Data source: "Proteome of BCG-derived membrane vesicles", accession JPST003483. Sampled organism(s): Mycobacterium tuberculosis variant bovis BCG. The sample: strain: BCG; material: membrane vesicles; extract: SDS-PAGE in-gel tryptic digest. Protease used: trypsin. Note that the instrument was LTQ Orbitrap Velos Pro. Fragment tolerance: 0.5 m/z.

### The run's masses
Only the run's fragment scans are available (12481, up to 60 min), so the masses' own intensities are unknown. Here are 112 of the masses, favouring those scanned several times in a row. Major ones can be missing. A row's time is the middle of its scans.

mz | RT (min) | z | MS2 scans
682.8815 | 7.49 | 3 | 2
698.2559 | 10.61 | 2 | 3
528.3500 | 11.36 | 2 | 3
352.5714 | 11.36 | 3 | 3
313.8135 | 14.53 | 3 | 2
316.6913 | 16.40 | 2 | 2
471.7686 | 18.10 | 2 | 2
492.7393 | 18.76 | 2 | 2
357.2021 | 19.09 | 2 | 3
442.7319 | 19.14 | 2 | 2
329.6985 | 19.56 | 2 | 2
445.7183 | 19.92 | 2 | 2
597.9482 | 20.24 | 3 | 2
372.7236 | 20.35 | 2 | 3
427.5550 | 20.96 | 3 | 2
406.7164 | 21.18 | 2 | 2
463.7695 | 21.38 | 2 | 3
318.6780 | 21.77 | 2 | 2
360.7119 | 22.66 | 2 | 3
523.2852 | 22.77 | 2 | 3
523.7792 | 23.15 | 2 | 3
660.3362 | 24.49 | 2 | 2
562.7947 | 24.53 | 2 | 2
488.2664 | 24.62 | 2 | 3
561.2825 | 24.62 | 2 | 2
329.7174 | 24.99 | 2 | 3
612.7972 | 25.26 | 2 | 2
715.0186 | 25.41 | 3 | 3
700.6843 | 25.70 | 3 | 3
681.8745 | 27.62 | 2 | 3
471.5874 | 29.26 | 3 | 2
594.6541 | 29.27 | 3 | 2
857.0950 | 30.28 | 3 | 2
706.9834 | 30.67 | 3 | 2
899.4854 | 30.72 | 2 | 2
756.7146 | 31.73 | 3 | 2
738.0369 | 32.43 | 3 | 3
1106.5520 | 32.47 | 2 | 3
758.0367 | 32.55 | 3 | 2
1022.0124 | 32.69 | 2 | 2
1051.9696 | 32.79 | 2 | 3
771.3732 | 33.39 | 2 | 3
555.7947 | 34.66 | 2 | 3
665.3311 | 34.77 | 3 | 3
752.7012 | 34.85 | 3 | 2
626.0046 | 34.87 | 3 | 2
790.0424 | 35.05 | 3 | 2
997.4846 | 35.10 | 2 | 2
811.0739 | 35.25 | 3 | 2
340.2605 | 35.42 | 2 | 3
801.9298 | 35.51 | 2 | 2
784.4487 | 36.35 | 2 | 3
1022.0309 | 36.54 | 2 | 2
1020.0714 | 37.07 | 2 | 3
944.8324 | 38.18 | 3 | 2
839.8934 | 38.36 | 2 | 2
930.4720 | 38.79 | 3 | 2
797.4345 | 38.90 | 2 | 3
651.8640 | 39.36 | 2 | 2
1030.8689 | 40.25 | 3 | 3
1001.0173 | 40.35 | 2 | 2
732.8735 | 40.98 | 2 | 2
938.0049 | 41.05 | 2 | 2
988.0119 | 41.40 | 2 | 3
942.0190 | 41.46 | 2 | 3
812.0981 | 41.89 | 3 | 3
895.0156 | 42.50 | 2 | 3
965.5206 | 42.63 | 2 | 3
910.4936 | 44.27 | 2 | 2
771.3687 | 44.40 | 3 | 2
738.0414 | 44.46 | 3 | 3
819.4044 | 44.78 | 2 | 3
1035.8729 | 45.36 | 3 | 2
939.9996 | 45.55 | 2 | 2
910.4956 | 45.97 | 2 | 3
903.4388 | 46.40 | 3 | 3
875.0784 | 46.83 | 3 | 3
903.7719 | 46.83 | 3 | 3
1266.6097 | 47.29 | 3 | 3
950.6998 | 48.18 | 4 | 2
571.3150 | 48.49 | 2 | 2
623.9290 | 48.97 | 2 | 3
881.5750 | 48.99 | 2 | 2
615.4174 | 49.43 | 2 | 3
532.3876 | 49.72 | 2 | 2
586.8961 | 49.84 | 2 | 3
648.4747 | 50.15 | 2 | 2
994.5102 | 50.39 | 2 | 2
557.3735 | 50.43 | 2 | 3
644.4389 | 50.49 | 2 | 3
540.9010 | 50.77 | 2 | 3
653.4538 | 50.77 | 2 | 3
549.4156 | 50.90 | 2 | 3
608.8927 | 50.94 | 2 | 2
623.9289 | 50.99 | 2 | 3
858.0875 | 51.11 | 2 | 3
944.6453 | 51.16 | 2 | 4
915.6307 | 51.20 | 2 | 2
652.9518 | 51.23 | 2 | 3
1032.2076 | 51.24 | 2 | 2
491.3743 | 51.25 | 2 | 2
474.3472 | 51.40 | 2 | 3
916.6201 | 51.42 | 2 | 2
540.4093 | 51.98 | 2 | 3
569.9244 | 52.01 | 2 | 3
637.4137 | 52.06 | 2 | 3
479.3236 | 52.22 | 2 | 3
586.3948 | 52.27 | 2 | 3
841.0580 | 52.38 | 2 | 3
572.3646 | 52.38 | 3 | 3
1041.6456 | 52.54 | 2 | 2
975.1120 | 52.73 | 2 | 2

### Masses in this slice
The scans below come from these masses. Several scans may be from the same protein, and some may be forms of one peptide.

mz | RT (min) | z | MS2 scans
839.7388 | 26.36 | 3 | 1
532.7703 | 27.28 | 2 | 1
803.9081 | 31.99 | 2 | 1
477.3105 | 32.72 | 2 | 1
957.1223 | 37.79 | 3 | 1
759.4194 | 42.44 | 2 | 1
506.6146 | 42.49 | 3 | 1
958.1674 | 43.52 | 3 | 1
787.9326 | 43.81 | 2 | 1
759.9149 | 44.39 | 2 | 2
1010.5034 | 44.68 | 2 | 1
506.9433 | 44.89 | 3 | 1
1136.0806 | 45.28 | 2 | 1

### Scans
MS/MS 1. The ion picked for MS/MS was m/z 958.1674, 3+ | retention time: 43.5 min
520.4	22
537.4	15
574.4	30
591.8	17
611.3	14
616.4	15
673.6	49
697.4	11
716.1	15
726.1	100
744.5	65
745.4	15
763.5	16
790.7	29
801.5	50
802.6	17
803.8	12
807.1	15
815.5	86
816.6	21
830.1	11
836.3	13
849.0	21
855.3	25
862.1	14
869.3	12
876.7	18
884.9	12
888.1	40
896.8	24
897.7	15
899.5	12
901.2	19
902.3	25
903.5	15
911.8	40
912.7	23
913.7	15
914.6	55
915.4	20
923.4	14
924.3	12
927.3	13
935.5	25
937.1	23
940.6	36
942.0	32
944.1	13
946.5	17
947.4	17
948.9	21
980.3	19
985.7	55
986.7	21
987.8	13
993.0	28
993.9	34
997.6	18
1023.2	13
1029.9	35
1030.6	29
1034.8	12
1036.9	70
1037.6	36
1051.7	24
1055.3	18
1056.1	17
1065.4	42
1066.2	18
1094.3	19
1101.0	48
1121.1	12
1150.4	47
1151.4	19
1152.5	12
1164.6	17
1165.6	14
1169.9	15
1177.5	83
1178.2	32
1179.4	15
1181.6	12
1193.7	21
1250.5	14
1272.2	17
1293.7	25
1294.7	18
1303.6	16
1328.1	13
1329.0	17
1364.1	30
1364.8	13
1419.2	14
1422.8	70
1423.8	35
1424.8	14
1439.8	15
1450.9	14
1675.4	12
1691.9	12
Peptide call: LGMFAPALSYLEEPDGPVAVAAVDGALAK (confident)
Matched peaks:
m/z 520.4: b5
m/z 574.4: y6
m/z 673.6: y7
m/z 726.1: y16++
m/z 744.5: y8
m/z 745.4: y8 iso1
m/z 790.7: y17++
m/z 801.5: b8
m/z 802.6: b8 iso1
m/z 815.5: y9
m/z 816.6: y9 iso1
m/z 855.3: y18++
m/z 911.8: y19++
m/z 914.6: y10
m/z 915.4: y10 iso1
m/z 980.3: b19++
m/z 985.7: y11
m/z 986.7: y11 iso1
m/z 1029.9: b20++
m/z 1036.9: y21++
m/z 1051.7: b10
m/z 1065.4: b21++
m/z 1101.0: b22++
m/z 1150.4: b23++
m/z 1164.6: b11
m/z 1165.6: b11 iso1
m/z 1177.5: y24++
m/z 1293.7: b12
m/z 1294.7: b12 iso1
m/z 1422.8: b13
m/z 1423.8: b13 iso1
m/z 1450.9: y16
m/z 1691.9: b16

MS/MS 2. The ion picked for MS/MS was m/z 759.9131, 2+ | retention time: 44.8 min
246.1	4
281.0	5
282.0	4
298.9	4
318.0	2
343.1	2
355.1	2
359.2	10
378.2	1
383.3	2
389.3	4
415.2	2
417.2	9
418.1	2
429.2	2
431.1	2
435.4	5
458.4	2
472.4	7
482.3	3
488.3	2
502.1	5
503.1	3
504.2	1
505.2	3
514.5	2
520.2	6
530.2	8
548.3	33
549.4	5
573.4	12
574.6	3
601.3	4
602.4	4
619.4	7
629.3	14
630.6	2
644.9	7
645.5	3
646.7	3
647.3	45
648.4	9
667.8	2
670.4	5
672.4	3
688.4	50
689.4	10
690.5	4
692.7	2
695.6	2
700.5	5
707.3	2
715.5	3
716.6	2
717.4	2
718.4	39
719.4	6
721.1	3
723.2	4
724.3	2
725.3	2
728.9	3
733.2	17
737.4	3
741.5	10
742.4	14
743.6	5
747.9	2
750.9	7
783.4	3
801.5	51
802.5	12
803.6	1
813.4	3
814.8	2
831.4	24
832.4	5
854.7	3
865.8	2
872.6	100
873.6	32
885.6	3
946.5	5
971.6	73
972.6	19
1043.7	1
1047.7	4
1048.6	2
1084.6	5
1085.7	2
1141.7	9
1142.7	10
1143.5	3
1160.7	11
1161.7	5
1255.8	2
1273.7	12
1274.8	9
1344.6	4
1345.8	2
Peptide call: N(deam)DFGLVAIDTLLAR (confident)
Matched peaks:
m/z 246.1: y2
m/z 359.2: y3
m/z 417.2: b4-H2O
m/z 472.4: y4
m/z 520.2: a5
m/z 530.2: b5-H2O
m/z 548.3: b5
m/z 549.4: b5 iso1
m/z 573.4: y5
m/z 574.6: y5 iso1
m/z 619.4: a6
m/z 629.3: b6-H2O
m/z 647.3: b6
m/z 648.4: b6 iso1
m/z 670.4: y6-H2O
m/z 688.4: y6
m/z 689.4: y6 iso1
m/z 700.5: b7-H2O
m/z 718.4: b7
m/z 719.4: b7 iso1
m/z 750.9: precursor-H2O++
m/z 783.4: y7-H2O
m/z 801.5: y7
m/z 802.5: y7 iso1
m/z 813.4: b8-H2O
m/z 831.4: b8
m/z 832.4: b8 iso1
m/z 872.6: y8
m/z 873.6: y8 iso1
m/z 946.5: b9
m/z 971.6: y9
m/z 972.6: y9 iso1
m/z 1047.7: b10
m/z 1048.6: b10 iso1
m/z 1084.6: y10
m/z 1085.7: y10 iso1
m/z 1141.7: y11
m/z 1142.7: b11-H2O
m/z 1160.7: b11
m/z 1161.7: b11 iso1
m/z 1255.8: b12-H2O
m/z 1273.7: b12
m/z 1274.8: b12 iso1

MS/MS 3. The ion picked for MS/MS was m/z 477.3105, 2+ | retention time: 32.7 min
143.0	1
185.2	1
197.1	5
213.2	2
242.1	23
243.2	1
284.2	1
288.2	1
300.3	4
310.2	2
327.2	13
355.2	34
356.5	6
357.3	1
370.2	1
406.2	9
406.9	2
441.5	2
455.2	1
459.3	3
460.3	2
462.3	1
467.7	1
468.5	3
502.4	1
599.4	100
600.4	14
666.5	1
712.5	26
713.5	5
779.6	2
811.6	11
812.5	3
Peptide call: AAVLPTLIR (confident)
Matched peaks:
m/z 242.1: b3
m/z 288.2: y2
m/z 300.3: y5++
m/z 327.2: a4
m/z 355.2: b4
m/z 406.2: y7++
m/z 468.5: precursor-H2O++
m/z 599.4: y5
m/z 600.4: y5 iso1
m/z 712.5: y6
m/z 713.5: y6 iso1
m/z 811.6: y7
m/z 812.5: y7 iso1

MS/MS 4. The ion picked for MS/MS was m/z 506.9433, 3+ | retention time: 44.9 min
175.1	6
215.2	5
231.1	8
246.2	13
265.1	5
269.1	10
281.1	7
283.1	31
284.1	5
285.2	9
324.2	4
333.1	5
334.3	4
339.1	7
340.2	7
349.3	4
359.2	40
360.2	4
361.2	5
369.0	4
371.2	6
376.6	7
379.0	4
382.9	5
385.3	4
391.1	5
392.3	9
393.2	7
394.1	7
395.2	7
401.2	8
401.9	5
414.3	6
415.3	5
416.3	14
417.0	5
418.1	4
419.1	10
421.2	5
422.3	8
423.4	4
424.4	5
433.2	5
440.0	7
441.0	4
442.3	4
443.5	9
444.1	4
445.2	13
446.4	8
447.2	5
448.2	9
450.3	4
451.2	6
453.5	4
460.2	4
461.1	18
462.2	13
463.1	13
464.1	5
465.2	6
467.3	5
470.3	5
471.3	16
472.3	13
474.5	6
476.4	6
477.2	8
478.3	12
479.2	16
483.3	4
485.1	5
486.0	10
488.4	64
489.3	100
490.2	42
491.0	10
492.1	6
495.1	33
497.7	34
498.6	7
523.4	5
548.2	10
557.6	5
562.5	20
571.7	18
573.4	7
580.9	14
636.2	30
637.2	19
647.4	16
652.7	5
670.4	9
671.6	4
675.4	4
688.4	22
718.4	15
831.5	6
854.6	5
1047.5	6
The same neutral mass as scan 2, in a different charge state and at about the same time. Recurring here: scan 2's b7, b8, b10, y2, y3, y4, y5 and y6.
Peptide call: N(deam)DFGLVAIDTLLAR (fairly confident)
Matched peaks:
m/z 175.1: y1
m/z 231.1: b2
m/z 246.2: y2
m/z 359.2: y3
m/z 392.3: y7-H2O++
m/z 401.2: y7++
m/z 416.3: b8++
m/z 472.3: y4
m/z 548.2: b5
m/z 562.5: y11-H2O++
m/z 571.7: y11++ or b11-H2O++
m/z 573.4: y5
m/z 580.9: b11++
m/z 647.4: b6
m/z 670.4: y6-H2O
m/z 671.6: y6-H2O iso1
m/z 688.4: y6
m/z 718.4: b7
m/z 831.5: b8
m/z 1047.5: b10

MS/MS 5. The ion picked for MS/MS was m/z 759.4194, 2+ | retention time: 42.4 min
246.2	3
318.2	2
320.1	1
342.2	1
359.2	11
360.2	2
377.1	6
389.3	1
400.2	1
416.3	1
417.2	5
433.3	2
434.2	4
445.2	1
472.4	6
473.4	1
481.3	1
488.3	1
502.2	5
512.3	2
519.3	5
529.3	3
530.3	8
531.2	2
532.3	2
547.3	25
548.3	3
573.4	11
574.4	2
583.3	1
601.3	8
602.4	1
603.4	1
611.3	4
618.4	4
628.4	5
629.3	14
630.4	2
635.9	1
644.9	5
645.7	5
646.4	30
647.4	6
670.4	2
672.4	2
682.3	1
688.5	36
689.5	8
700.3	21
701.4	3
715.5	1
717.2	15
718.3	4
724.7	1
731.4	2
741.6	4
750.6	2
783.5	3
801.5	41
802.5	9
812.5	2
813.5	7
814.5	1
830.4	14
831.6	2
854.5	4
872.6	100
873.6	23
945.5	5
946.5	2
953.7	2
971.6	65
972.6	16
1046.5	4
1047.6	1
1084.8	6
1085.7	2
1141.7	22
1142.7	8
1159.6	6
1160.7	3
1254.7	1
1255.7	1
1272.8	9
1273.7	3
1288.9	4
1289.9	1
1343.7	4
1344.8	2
Relative to scan 4, this peptide measures about 0.98 Da lighter. Shared peaks include scan 4's y2, y3, y4, y5 and y6.
Peptide call: NDFGLVAIDTLLAR (confident)
Matched peaks:
m/z 246.2: y2
m/z 359.2: y3
m/z 377.1: b3
m/z 417.2: b4-NH3
m/z 434.2: b4
m/z 472.4: y4
m/z 473.4: y4 iso1
m/z 519.3: a5
m/z 529.3: b5-H2O
m/z 530.3: b5-NH3
m/z 531.2: b5-NH3 iso1
m/z 547.3: b5
m/z 548.3: b5 iso1
m/z 573.4: y5
m/z 574.4: y5 iso1
m/z 618.4: a6
m/z 628.4: b6-H2O
m/z 629.3: b6-NH3
m/z 630.4: b6-NH3 iso1
m/z 644.9: y12++
m/z 646.4: b6
m/z 647.4: b6 iso1
m/z 670.4: y6-H2O
m/z 688.5: y6
m/z 700.3: b7-NH3
m/z 701.4: b7-NH3 iso1
m/z 783.5: y7-H2O
m/z 801.5: y7
m/z 802.5: y7 iso1
m/z 812.5: b8-H2O
m/z 813.5: b8-NH3
m/z 814.5: b8-NH3 iso1
m/z 830.4: b8
m/z 831.6: b8 iso1
m/z 854.5: y8-H2O
m/z 872.6: y8
m/z 873.6: y8 iso1
m/z 945.5: b9
m/z 946.5: b9 iso1
m/z 953.7: y9-H2O
m/z 971.6: y9
m/z 972.6: y9 iso1
m/z 1046.5: b10
m/z 1047.6: b10 iso1
m/z 1084.8: y10
m/z 1085.7: y10 iso1
m/z 1141.7: y11
m/z 1142.7: y11 iso1
m/z 1159.6: b11
m/z 1160.7: b11 iso1
m/z 1272.8: b12
m/z 1273.7: b12 iso1
m/z 1288.9: y12
m/z 1289.9: y12 iso1
m/z 1343.7: b13
m/z 1344.8: b13 iso1

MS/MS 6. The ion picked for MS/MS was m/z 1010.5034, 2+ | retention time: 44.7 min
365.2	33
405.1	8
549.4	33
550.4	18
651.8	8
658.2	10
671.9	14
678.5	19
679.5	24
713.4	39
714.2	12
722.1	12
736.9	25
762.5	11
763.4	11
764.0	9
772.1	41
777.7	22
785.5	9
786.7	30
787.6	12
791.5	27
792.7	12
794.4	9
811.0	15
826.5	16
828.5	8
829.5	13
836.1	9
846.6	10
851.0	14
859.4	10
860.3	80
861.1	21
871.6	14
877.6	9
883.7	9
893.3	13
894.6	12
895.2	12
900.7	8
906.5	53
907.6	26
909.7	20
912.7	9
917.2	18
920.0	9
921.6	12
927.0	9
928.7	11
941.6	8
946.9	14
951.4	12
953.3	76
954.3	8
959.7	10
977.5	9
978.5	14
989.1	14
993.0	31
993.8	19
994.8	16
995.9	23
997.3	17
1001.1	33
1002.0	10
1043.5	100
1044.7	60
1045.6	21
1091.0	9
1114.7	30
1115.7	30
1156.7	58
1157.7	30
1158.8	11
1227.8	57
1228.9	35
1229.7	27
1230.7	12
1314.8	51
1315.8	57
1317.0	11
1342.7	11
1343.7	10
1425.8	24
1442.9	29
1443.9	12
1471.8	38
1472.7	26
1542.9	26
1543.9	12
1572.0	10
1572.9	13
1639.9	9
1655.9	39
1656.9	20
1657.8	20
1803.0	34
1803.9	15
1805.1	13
Peptide call: DSVFEQSALHDLEALFAK (confident)
Matched peaks:
m/z 365.2: y3
m/z 549.4: y5
m/z 678.5: y6
m/z 722.1: y13++
m/z 772.1: b14++
m/z 786.7: y14++
m/z 791.5: y7
m/z 792.7: y7 iso1
m/z 828.5: b15++
m/z 860.3: y15++
m/z 906.5: y8
m/z 907.6: y8 iso1
m/z 909.7: y16++
m/z 953.3: y17++
m/z 977.5: b9
m/z 1001.1: precursor-H2O++
m/z 1043.5: y9
m/z 1044.7: y9 iso1
m/z 1114.7: b10
m/z 1156.7: y10
m/z 1157.7: y10 iso1
m/z 1227.8: y11
m/z 1228.9: y11 iso1
m/z 1314.8: y12
m/z 1342.7: b12
m/z 1343.7: b12 iso1
m/z 1425.8: y13-NH3
m/z 1442.9: y13
m/z 1443.9: y13 iso1
m/z 1471.8: b13
m/z 1472.7: b13 iso1
m/z 1542.9: b14
m/z 1543.9: b14 iso1
m/z 1572.0: y14
m/z 1655.9: b15
m/z 1656.9: b15 iso1
m/z 1803.0: b16
m/z 1803.9: b16 iso1

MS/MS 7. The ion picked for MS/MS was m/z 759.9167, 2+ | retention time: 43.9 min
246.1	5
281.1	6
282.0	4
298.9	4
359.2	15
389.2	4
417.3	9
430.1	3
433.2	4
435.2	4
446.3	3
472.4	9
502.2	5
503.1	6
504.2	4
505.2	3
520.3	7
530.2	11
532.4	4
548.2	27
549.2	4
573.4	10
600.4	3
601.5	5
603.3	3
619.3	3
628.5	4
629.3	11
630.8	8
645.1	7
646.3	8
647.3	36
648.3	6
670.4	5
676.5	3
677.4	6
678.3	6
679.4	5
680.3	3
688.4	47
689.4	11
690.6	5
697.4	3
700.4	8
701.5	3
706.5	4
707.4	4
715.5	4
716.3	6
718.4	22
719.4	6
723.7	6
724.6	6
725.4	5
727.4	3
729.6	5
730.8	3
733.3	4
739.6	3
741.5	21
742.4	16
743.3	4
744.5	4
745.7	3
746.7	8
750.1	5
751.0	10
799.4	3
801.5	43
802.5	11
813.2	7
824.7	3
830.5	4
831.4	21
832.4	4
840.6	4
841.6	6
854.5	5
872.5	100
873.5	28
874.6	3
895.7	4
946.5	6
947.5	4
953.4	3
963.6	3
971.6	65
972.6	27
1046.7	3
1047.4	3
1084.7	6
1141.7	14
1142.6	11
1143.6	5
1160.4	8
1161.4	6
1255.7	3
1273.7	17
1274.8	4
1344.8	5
The same precursor as scan 2. The peaks in common include that scan's y4, y5, y6, y7, y8, y9, y10 and y11.
Peptide call: N(deam)DFGLVAIDTLLAR (confident)
Matched peaks:
m/z 246.1: y2
m/z 359.2: y3
m/z 417.3: b4-H2O
m/z 435.2: b4
m/z 472.4: y4
m/z 520.3: a5
m/z 530.2: b5-H2O
m/z 548.2: b5
m/z 549.2: b5 iso1
m/z 573.4: y5
m/z 619.3: a6
m/z 629.3: b6-H2O
m/z 647.3: b6
m/z 648.3: b6 iso1
m/z 670.4: y6-H2O
m/z 688.4: y6
m/z 689.4: y6 iso1
m/z 700.4: b7-H2O
m/z 701.5: b7-H2O iso1
m/z 718.4: b7
m/z 719.4: b7 iso1
m/z 751.0: precursor-H2O++
m/z 801.5: y7
m/z 802.5: y7 iso1
m/z 831.4: b8
m/z 832.4: b8 iso1
m/z 854.5: y8-H2O
m/z 872.5: y8
m/z 873.5: y8 iso1
m/z 946.5: b9
m/z 947.5: b9 iso1
m/z 971.6: y9
m/z 972.6: y9 iso1
m/z 1047.4: b10
m/z 1084.7: y10
m/z 1141.7: y11
m/z 1142.6: y11 iso1
m/z 1255.7: b12-H2O
m/z 1273.7: b12
m/z 1274.8: b12 iso1
m/z 1344.8: b13

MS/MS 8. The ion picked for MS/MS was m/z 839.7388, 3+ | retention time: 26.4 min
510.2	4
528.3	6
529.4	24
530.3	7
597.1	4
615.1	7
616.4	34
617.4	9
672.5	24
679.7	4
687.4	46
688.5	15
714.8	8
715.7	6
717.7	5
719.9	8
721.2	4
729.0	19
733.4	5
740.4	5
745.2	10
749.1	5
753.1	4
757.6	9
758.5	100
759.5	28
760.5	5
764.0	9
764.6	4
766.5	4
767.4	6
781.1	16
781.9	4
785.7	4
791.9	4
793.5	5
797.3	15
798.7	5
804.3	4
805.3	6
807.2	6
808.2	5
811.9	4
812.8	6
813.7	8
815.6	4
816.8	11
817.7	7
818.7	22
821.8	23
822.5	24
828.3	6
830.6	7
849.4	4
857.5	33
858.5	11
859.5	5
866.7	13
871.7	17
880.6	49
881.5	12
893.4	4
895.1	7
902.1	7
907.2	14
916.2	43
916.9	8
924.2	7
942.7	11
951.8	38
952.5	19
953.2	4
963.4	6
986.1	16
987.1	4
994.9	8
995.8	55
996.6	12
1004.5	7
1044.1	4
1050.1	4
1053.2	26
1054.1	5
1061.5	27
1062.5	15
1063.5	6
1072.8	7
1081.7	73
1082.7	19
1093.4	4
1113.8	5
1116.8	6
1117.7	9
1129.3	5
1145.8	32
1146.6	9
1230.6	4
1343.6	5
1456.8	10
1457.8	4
Peptide call: AGVGAGDSGGVERDDIGM(ox)VAASPVASR (confident)
Matched peaks:
m/z 510.2: b7-H2O
m/z 528.3: b7
m/z 529.4: y5
m/z 530.3: y5 iso1
m/z 616.4: y6
m/z 617.4: y6 iso1
m/z 672.5: b15++
m/z 687.4: y7
m/z 688.5: y7 iso1
m/z 719.9: b16-H2O++
m/z 729.0: b16++
m/z 740.4: y8-H2O
m/z 745.2: y23+++
m/z 757.6: b17++
m/z 758.5: y8
m/z 759.5: y8 iso1
m/z 781.1: y15++
m/z 797.3: y25+++
m/z 857.5: y9
m/z 858.5: y9 iso1
m/z 880.6: b19++
m/z 895.1: y17++
m/z 907.2: b20-H2O++
m/z 916.2: b20++
m/z 942.7: b21-H2O++
m/z 951.8: b21++ or y19++
m/z 986.1: b22-H2O++
m/z 995.8: y20++
m/z 1004.5: y10
m/z 1053.2: y21++
m/z 1061.5: y11
m/z 1062.5: y11 iso1
m/z 1081.7: y22++
m/z 1145.8: y24++
m/z 1343.6: b15
m/z 1456.8: b16
m/z 1457.8: b16 iso1

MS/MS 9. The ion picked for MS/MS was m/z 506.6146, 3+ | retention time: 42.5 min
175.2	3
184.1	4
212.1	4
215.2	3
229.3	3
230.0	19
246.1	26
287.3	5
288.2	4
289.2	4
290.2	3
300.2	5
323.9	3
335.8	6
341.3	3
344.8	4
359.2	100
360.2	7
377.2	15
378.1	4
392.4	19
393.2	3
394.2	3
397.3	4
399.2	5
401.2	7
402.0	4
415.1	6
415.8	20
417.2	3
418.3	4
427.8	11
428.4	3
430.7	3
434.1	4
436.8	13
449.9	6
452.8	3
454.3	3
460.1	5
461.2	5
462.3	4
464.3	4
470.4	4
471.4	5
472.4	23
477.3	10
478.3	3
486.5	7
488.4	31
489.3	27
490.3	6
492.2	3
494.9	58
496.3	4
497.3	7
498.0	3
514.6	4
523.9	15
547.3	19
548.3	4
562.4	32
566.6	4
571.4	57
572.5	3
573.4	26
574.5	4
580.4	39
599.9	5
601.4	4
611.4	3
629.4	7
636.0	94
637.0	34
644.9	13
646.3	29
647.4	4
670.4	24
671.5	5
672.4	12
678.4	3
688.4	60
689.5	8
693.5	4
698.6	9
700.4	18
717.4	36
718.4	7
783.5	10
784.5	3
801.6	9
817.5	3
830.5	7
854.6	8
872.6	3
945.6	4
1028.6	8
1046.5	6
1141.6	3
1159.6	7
The same neutral mass as scan 5, at another charge and at about the same time. The peaks in common include scan 5's y2, y3, y4, y5, y6, y7, y8 and y12++.
Peptide call: NDFGLVAIDTLLAR (confident)
Matched peaks:
m/z 175.2: y1
m/z 212.1: b2-H2O
m/z 230.0: b2
m/z 246.1: y2
m/z 341.3: y3-H2O
m/z 359.2: y3
m/z 377.2: b3
m/z 378.1: b3 iso1
m/z 392.4: y7-H2O++
m/z 415.8: b8++
m/z 427.8: y8-H2O++
m/z 434.1: b4
m/z 436.8: y8++
m/z 454.3: y4-H2O
m/z 472.4: y4
m/z 477.3: y9-H2O++
m/z 486.5: y9++
m/z 523.9: b10++
m/z 547.3: b5
m/z 548.3: b5 iso1
m/z 562.4: y11-H2O++
m/z 571.4: y11++
m/z 573.4: y5
m/z 574.5: y5 iso1
m/z 580.4: b11++
m/z 636.0: y12-H2O++
m/z 644.9: y12++
m/z 646.3: b6
m/z 647.4: b6 iso1
m/z 670.4: y6-H2O
m/z 671.5: y6-H2O iso1
m/z 672.4: b13++
m/z 688.4: y6
m/z 689.5: y6 iso1
m/z 717.4: b7
m/z 718.4: b7 iso1
m/z 783.5: y7-H2O
m/z 784.5: y7-H2O iso1
m/z 801.6: y7
m/z 830.5: b8
m/z 854.6: y8-H2O
m/z 872.6: y8
m/z 945.6: b9
m/z 1028.6: b10-H2O
m/z 1046.5: b10
m/z 1159.6: b11

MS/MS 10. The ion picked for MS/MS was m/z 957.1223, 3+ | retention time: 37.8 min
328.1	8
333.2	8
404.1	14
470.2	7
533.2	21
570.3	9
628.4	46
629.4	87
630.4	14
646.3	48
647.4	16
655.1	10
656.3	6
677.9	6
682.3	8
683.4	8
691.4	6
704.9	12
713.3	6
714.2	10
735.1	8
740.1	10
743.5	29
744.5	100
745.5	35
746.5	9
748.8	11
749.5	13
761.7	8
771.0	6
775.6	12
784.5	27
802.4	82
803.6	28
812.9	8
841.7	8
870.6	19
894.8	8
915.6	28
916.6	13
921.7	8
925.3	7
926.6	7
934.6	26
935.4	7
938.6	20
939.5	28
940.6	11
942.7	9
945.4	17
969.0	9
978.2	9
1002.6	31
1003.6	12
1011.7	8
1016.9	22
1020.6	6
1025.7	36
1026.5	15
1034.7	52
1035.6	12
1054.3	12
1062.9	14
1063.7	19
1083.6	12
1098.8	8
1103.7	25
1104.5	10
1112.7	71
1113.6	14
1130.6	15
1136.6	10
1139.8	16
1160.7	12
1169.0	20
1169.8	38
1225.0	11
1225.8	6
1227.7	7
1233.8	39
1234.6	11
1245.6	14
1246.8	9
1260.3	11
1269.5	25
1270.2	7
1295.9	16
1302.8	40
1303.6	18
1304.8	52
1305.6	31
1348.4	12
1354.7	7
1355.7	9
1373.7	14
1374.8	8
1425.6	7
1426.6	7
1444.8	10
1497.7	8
Peptide call: VAHDQC(cam)DAWTGLAAAGDQSIGVLEAASR (confident)
Matched peaks:
m/z 333.2: y3
m/z 404.1: y4
m/z 533.2: y5
m/z 646.3: y6
m/z 647.4: y6 iso1
m/z 677.9: b12++
m/z 713.3: b13++
m/z 740.1: b14-H2O++
m/z 748.8: b14++
m/z 775.6: b15-H2O++
m/z 784.5: b15++ or y8-H2O
m/z 802.4: y8
m/z 803.6: y8 iso1
m/z 812.9: b16++
m/z 870.6: b17++
m/z 915.6: y9
m/z 916.6: y9 iso1
m/z 934.6: b18++
m/z 969.0: b19-H2O++
m/z 978.2: b19++ or y20-H2O++
m/z 1002.6: y10
m/z 1003.6: y10 iso1
m/z 1025.7: b20-H2O++
m/z 1034.7: b20++
m/z 1054.3: b21-H2O++
m/z 1083.6: b9
m/z 1103.7: b22-H2O++
m/z 1112.7: b22++
m/z 1130.6: y11
m/z 1169.0: b23++
m/z 1227.7: y12-H2O
m/z 1233.8: b24++
m/z 1245.6: y12
m/z 1246.8: y12 iso1
m/z 1260.3: b25-H2O++
m/z 1269.5: b25++
m/z 1295.9: b26-H2O++
m/z 1302.8: y13
m/z 1303.6: y13 iso1
m/z 1304.8: b26++
m/z 1348.4: b27++
m/z 1354.7: b12
m/z 1373.7: y14
m/z 1374.8: y14 iso1
m/z 1425.6: b13
m/z 1426.6: b13 iso1
m/z 1444.8: y15

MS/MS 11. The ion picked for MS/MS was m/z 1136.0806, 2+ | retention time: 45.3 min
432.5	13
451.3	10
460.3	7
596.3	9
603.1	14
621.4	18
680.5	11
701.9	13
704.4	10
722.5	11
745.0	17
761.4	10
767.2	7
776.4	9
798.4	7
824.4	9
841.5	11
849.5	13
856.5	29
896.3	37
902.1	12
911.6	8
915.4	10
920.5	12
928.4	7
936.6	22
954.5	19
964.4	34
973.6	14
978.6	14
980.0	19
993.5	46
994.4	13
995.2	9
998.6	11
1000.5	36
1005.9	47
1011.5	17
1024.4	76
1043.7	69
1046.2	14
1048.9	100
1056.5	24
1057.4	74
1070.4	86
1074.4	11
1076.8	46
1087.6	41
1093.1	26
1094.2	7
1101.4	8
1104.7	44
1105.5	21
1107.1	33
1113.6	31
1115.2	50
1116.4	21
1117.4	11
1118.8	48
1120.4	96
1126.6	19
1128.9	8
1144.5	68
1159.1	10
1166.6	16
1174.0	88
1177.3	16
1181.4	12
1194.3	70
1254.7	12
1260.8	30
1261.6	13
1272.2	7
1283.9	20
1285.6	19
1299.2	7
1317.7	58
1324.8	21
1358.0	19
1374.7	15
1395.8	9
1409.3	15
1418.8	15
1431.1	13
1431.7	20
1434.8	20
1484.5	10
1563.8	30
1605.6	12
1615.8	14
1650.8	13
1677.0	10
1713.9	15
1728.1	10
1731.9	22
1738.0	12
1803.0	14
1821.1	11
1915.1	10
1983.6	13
Peptide call: QVELADNALGFLYDTGLYLR (confident)
Matched peaks:
m/z 451.3: y3
m/z 621.4: y5
m/z 704.4: y6-H2O
m/z 722.5: y6
m/z 824.4: b8-NH3
m/z 841.5: b8
m/z 936.6: b9-H2O
m/z 954.5: b9
m/z 993.5: b10-H2O
m/z 994.4: b10-H2O iso1
m/z 1000.5: y8
m/z 1011.5: b10
m/z 1113.6: y9
m/z 1254.7: b12-NH3
m/z 1260.8: y10
m/z 1261.6: y10 iso1
m/z 1317.7: y11
m/z 1434.8: b13
m/z 1615.8: y14
m/z 1650.8: b15
m/z 1713.9: y15-NH3
m/z 1803.0: b17-H2O
m/z 1821.1: b17
m/z 1915.1: y17

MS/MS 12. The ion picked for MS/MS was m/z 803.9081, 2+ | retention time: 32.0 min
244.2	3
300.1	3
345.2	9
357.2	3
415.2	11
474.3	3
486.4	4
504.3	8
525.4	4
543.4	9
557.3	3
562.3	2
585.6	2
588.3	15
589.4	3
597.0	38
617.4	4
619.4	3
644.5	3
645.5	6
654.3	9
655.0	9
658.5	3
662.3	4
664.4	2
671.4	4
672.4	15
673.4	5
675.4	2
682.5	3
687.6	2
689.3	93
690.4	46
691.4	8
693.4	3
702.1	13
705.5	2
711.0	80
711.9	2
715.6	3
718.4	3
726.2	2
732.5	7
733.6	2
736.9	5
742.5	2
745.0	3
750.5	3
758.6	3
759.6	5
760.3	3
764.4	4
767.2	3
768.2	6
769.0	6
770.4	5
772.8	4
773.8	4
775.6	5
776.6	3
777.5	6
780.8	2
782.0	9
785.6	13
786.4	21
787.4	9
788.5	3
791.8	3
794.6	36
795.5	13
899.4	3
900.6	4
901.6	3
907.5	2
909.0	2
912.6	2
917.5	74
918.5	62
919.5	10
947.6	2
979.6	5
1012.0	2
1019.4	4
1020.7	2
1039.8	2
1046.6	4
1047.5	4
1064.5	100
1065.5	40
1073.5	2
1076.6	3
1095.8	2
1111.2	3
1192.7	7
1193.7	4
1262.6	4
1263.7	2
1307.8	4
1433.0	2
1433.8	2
Peptide call: ADLDKFLDTNEGLR (confident)
Matched peaks:
m/z 300.1: b3
m/z 345.2: y3
m/z 415.2: b4
m/z 474.3: y4
m/z 525.4: b5-H2O
m/z 543.4: b5
m/z 588.3: y5
m/z 589.4: y5 iso1
m/z 597.0: y10++
m/z 654.3: y11++
m/z 662.3: a6
m/z 671.4: y6-H2O
m/z 672.4: b6-H2O or y6-NH3
m/z 689.3: y6
m/z 702.1: y12-H2O++
m/z 711.0: y12++
m/z 785.6: b7-H2O
m/z 786.4: b7-NH3 or y7-H2O
m/z 794.6: precursor-H2O++
m/z 899.4: y8-H2O
m/z 917.5: y8
m/z 1046.6: y9-H2O
m/z 1064.5: y9
m/z 1065.5: y9 iso1
m/z 1192.7: y10
m/z 1193.7: y10 iso1
m/z 1262.6: b11
m/z 1263.7: b11 iso1

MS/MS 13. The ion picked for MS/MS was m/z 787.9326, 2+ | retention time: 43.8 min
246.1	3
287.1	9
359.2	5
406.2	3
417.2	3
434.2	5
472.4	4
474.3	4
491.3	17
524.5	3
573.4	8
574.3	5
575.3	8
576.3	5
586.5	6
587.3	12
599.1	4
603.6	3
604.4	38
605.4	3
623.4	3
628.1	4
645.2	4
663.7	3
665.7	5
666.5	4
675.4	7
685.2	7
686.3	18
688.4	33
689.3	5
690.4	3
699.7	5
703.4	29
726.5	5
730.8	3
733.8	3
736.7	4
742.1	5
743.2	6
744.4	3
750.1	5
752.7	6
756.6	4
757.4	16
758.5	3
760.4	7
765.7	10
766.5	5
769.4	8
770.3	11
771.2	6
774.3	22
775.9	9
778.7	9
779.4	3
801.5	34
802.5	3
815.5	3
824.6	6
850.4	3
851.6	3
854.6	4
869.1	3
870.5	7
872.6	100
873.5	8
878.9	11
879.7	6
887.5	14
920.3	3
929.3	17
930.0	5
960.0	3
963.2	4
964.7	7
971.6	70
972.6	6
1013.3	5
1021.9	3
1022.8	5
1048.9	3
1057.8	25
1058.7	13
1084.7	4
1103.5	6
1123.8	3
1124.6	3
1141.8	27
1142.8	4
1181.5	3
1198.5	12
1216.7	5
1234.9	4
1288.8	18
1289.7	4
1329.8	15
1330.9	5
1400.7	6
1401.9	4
Compared with scan 5, this peptide measures about 57.03 Da heavier. Shared peaks include scan 5's y5, y6, y7, y8, y9, y10, y11 and y12. Shifted by that mass: that scan's b3 to 434.2, b4 to 491.3, b5 to 604.4, b6 to 703.4, b8 to 887.5.
Peptide call: (cam)-NDFGLVAIDTLLAR (tentative); alternatively ND(cam)FGLVAIDTLLAR (doubtful)
The doubt is over which residue is modified.
Matched peaks (top candidate):
m/z 246.1: y2
m/z 287.1: b2
m/z 359.2: y3
m/z 406.2: a3
m/z 417.2: b3-NH3
m/z 434.2: b3
m/z 472.4: y4
m/z 474.3: b4-NH3
m/z 491.3: b4
m/z 573.4: y5
m/z 587.3: b5-NH3
m/z 604.4: b5
m/z 605.4: b5 iso1
m/z 675.4: a6
m/z 686.3: b6-NH3
m/z 688.4: y6
m/z 689.3: y6 iso1
m/z 703.4: b6
m/z 757.4: b7-NH3
m/z 758.5: b7-NH3 iso1
m/z 774.3: b7
m/z 801.5: y7
m/z 802.5: y7 iso1
m/z 854.6: y8-H2O
m/z 870.5: b8-NH3
m/z 872.6: y8
m/z 873.5: y8 iso1
m/z 887.5: b8
m/z 971.6: y9
m/z 972.6: y9 iso1
m/z 1084.7: y10
m/z 1103.5: b10
m/z 1123.8: y11-H2O
m/z 1141.8: y11
m/z 1142.8: y11 iso1
m/z 1216.7: b11
m/z 1288.8: y12
m/z 1289.7: y12 iso1
m/z 1329.8: b12
m/z 1330.9: b12 iso1

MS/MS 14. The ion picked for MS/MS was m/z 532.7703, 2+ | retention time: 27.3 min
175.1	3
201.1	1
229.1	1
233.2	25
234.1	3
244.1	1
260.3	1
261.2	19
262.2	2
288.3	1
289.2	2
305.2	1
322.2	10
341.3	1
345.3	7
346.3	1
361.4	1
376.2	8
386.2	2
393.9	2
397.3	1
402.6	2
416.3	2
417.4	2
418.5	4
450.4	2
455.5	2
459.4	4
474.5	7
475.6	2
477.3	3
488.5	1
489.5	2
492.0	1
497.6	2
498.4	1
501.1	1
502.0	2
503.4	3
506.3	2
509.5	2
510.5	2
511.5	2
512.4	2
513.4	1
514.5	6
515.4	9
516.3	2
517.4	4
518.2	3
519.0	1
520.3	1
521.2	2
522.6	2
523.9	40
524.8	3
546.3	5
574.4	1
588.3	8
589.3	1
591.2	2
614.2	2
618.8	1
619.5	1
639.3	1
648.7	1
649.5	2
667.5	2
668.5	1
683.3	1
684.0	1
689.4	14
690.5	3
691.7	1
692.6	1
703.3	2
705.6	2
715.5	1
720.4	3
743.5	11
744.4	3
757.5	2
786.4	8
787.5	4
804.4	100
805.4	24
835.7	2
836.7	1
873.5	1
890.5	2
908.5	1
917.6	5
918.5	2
Against scan 12, the neutral mass is about 542.28 Da lighter. Shared peaks include that scan's y3, y5, y6 and y8. Moved by the same mass: that scan's b11 to 720.4 (b6 here).
Peptide call: FLDTNEGLR (confident)
Matched peaks:
m/z 175.1: y1
m/z 233.2: a2
m/z 261.2: b2
m/z 345.3: y3
m/z 376.2: b3
m/z 477.3: b4
m/z 523.9: precursor-H2O++
m/z 588.3: y5
m/z 589.3: y5 iso1
m/z 591.2: b5
m/z 689.4: y6
m/z 690.5: y6 iso1
m/z 720.4: b6
m/z 786.4: y7-H2O
m/z 787.5: y7-H2O iso1
m/z 804.4: y7
m/z 805.4: y7 iso1
m/z 890.5: b8
m/z 917.6: y8
m/z 918.5: y8 iso1

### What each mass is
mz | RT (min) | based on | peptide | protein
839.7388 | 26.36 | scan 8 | AGVGAGDSGGVERDDIGM(ox)VAASPVASR | a variant or close relative of eccA3
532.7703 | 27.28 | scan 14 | FLDTNEGLR | eccA3
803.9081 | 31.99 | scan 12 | ADLDKFLDTNEGLR | eccA3
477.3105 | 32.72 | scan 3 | AAVLPTLIR | Metallophosphoesterase (A0A045H961)
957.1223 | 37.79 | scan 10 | VAHDQC(cam)DAWTGLAAAGDQSIGVLEAASR | eccA3
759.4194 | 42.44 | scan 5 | NDFGLVAIDTLLAR | eccA3
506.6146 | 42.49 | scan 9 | NDFGLVAIDTLLAR | eccA3
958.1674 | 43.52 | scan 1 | LGMFAPALSYLEEPDGPVAVAAVDGALAK | eccA3
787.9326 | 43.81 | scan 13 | (cam)-NDFGLVAIDTLLAR (uncertain) | eccA3, if the peptide is right
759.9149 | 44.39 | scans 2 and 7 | N(deam)DFGLVAIDTLLAR | eccA3
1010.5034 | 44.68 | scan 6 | DSVFEQSALHDLEALFAK | eccA3
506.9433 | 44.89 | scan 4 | N(deam)DFGLVAIDTLLAR | eccA3
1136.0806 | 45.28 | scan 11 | QVELADNALGFLYDTGLYLR | eccA3

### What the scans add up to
- Scans 1, 2, 4, 5, 6, 7, 8, 9, 10, 11, 12 and 14: 8 peptides of ESX-3 secretion system protein EccA3 (eccA3, P9WPI3) or of its close relatives. Scan 13 may belong here too.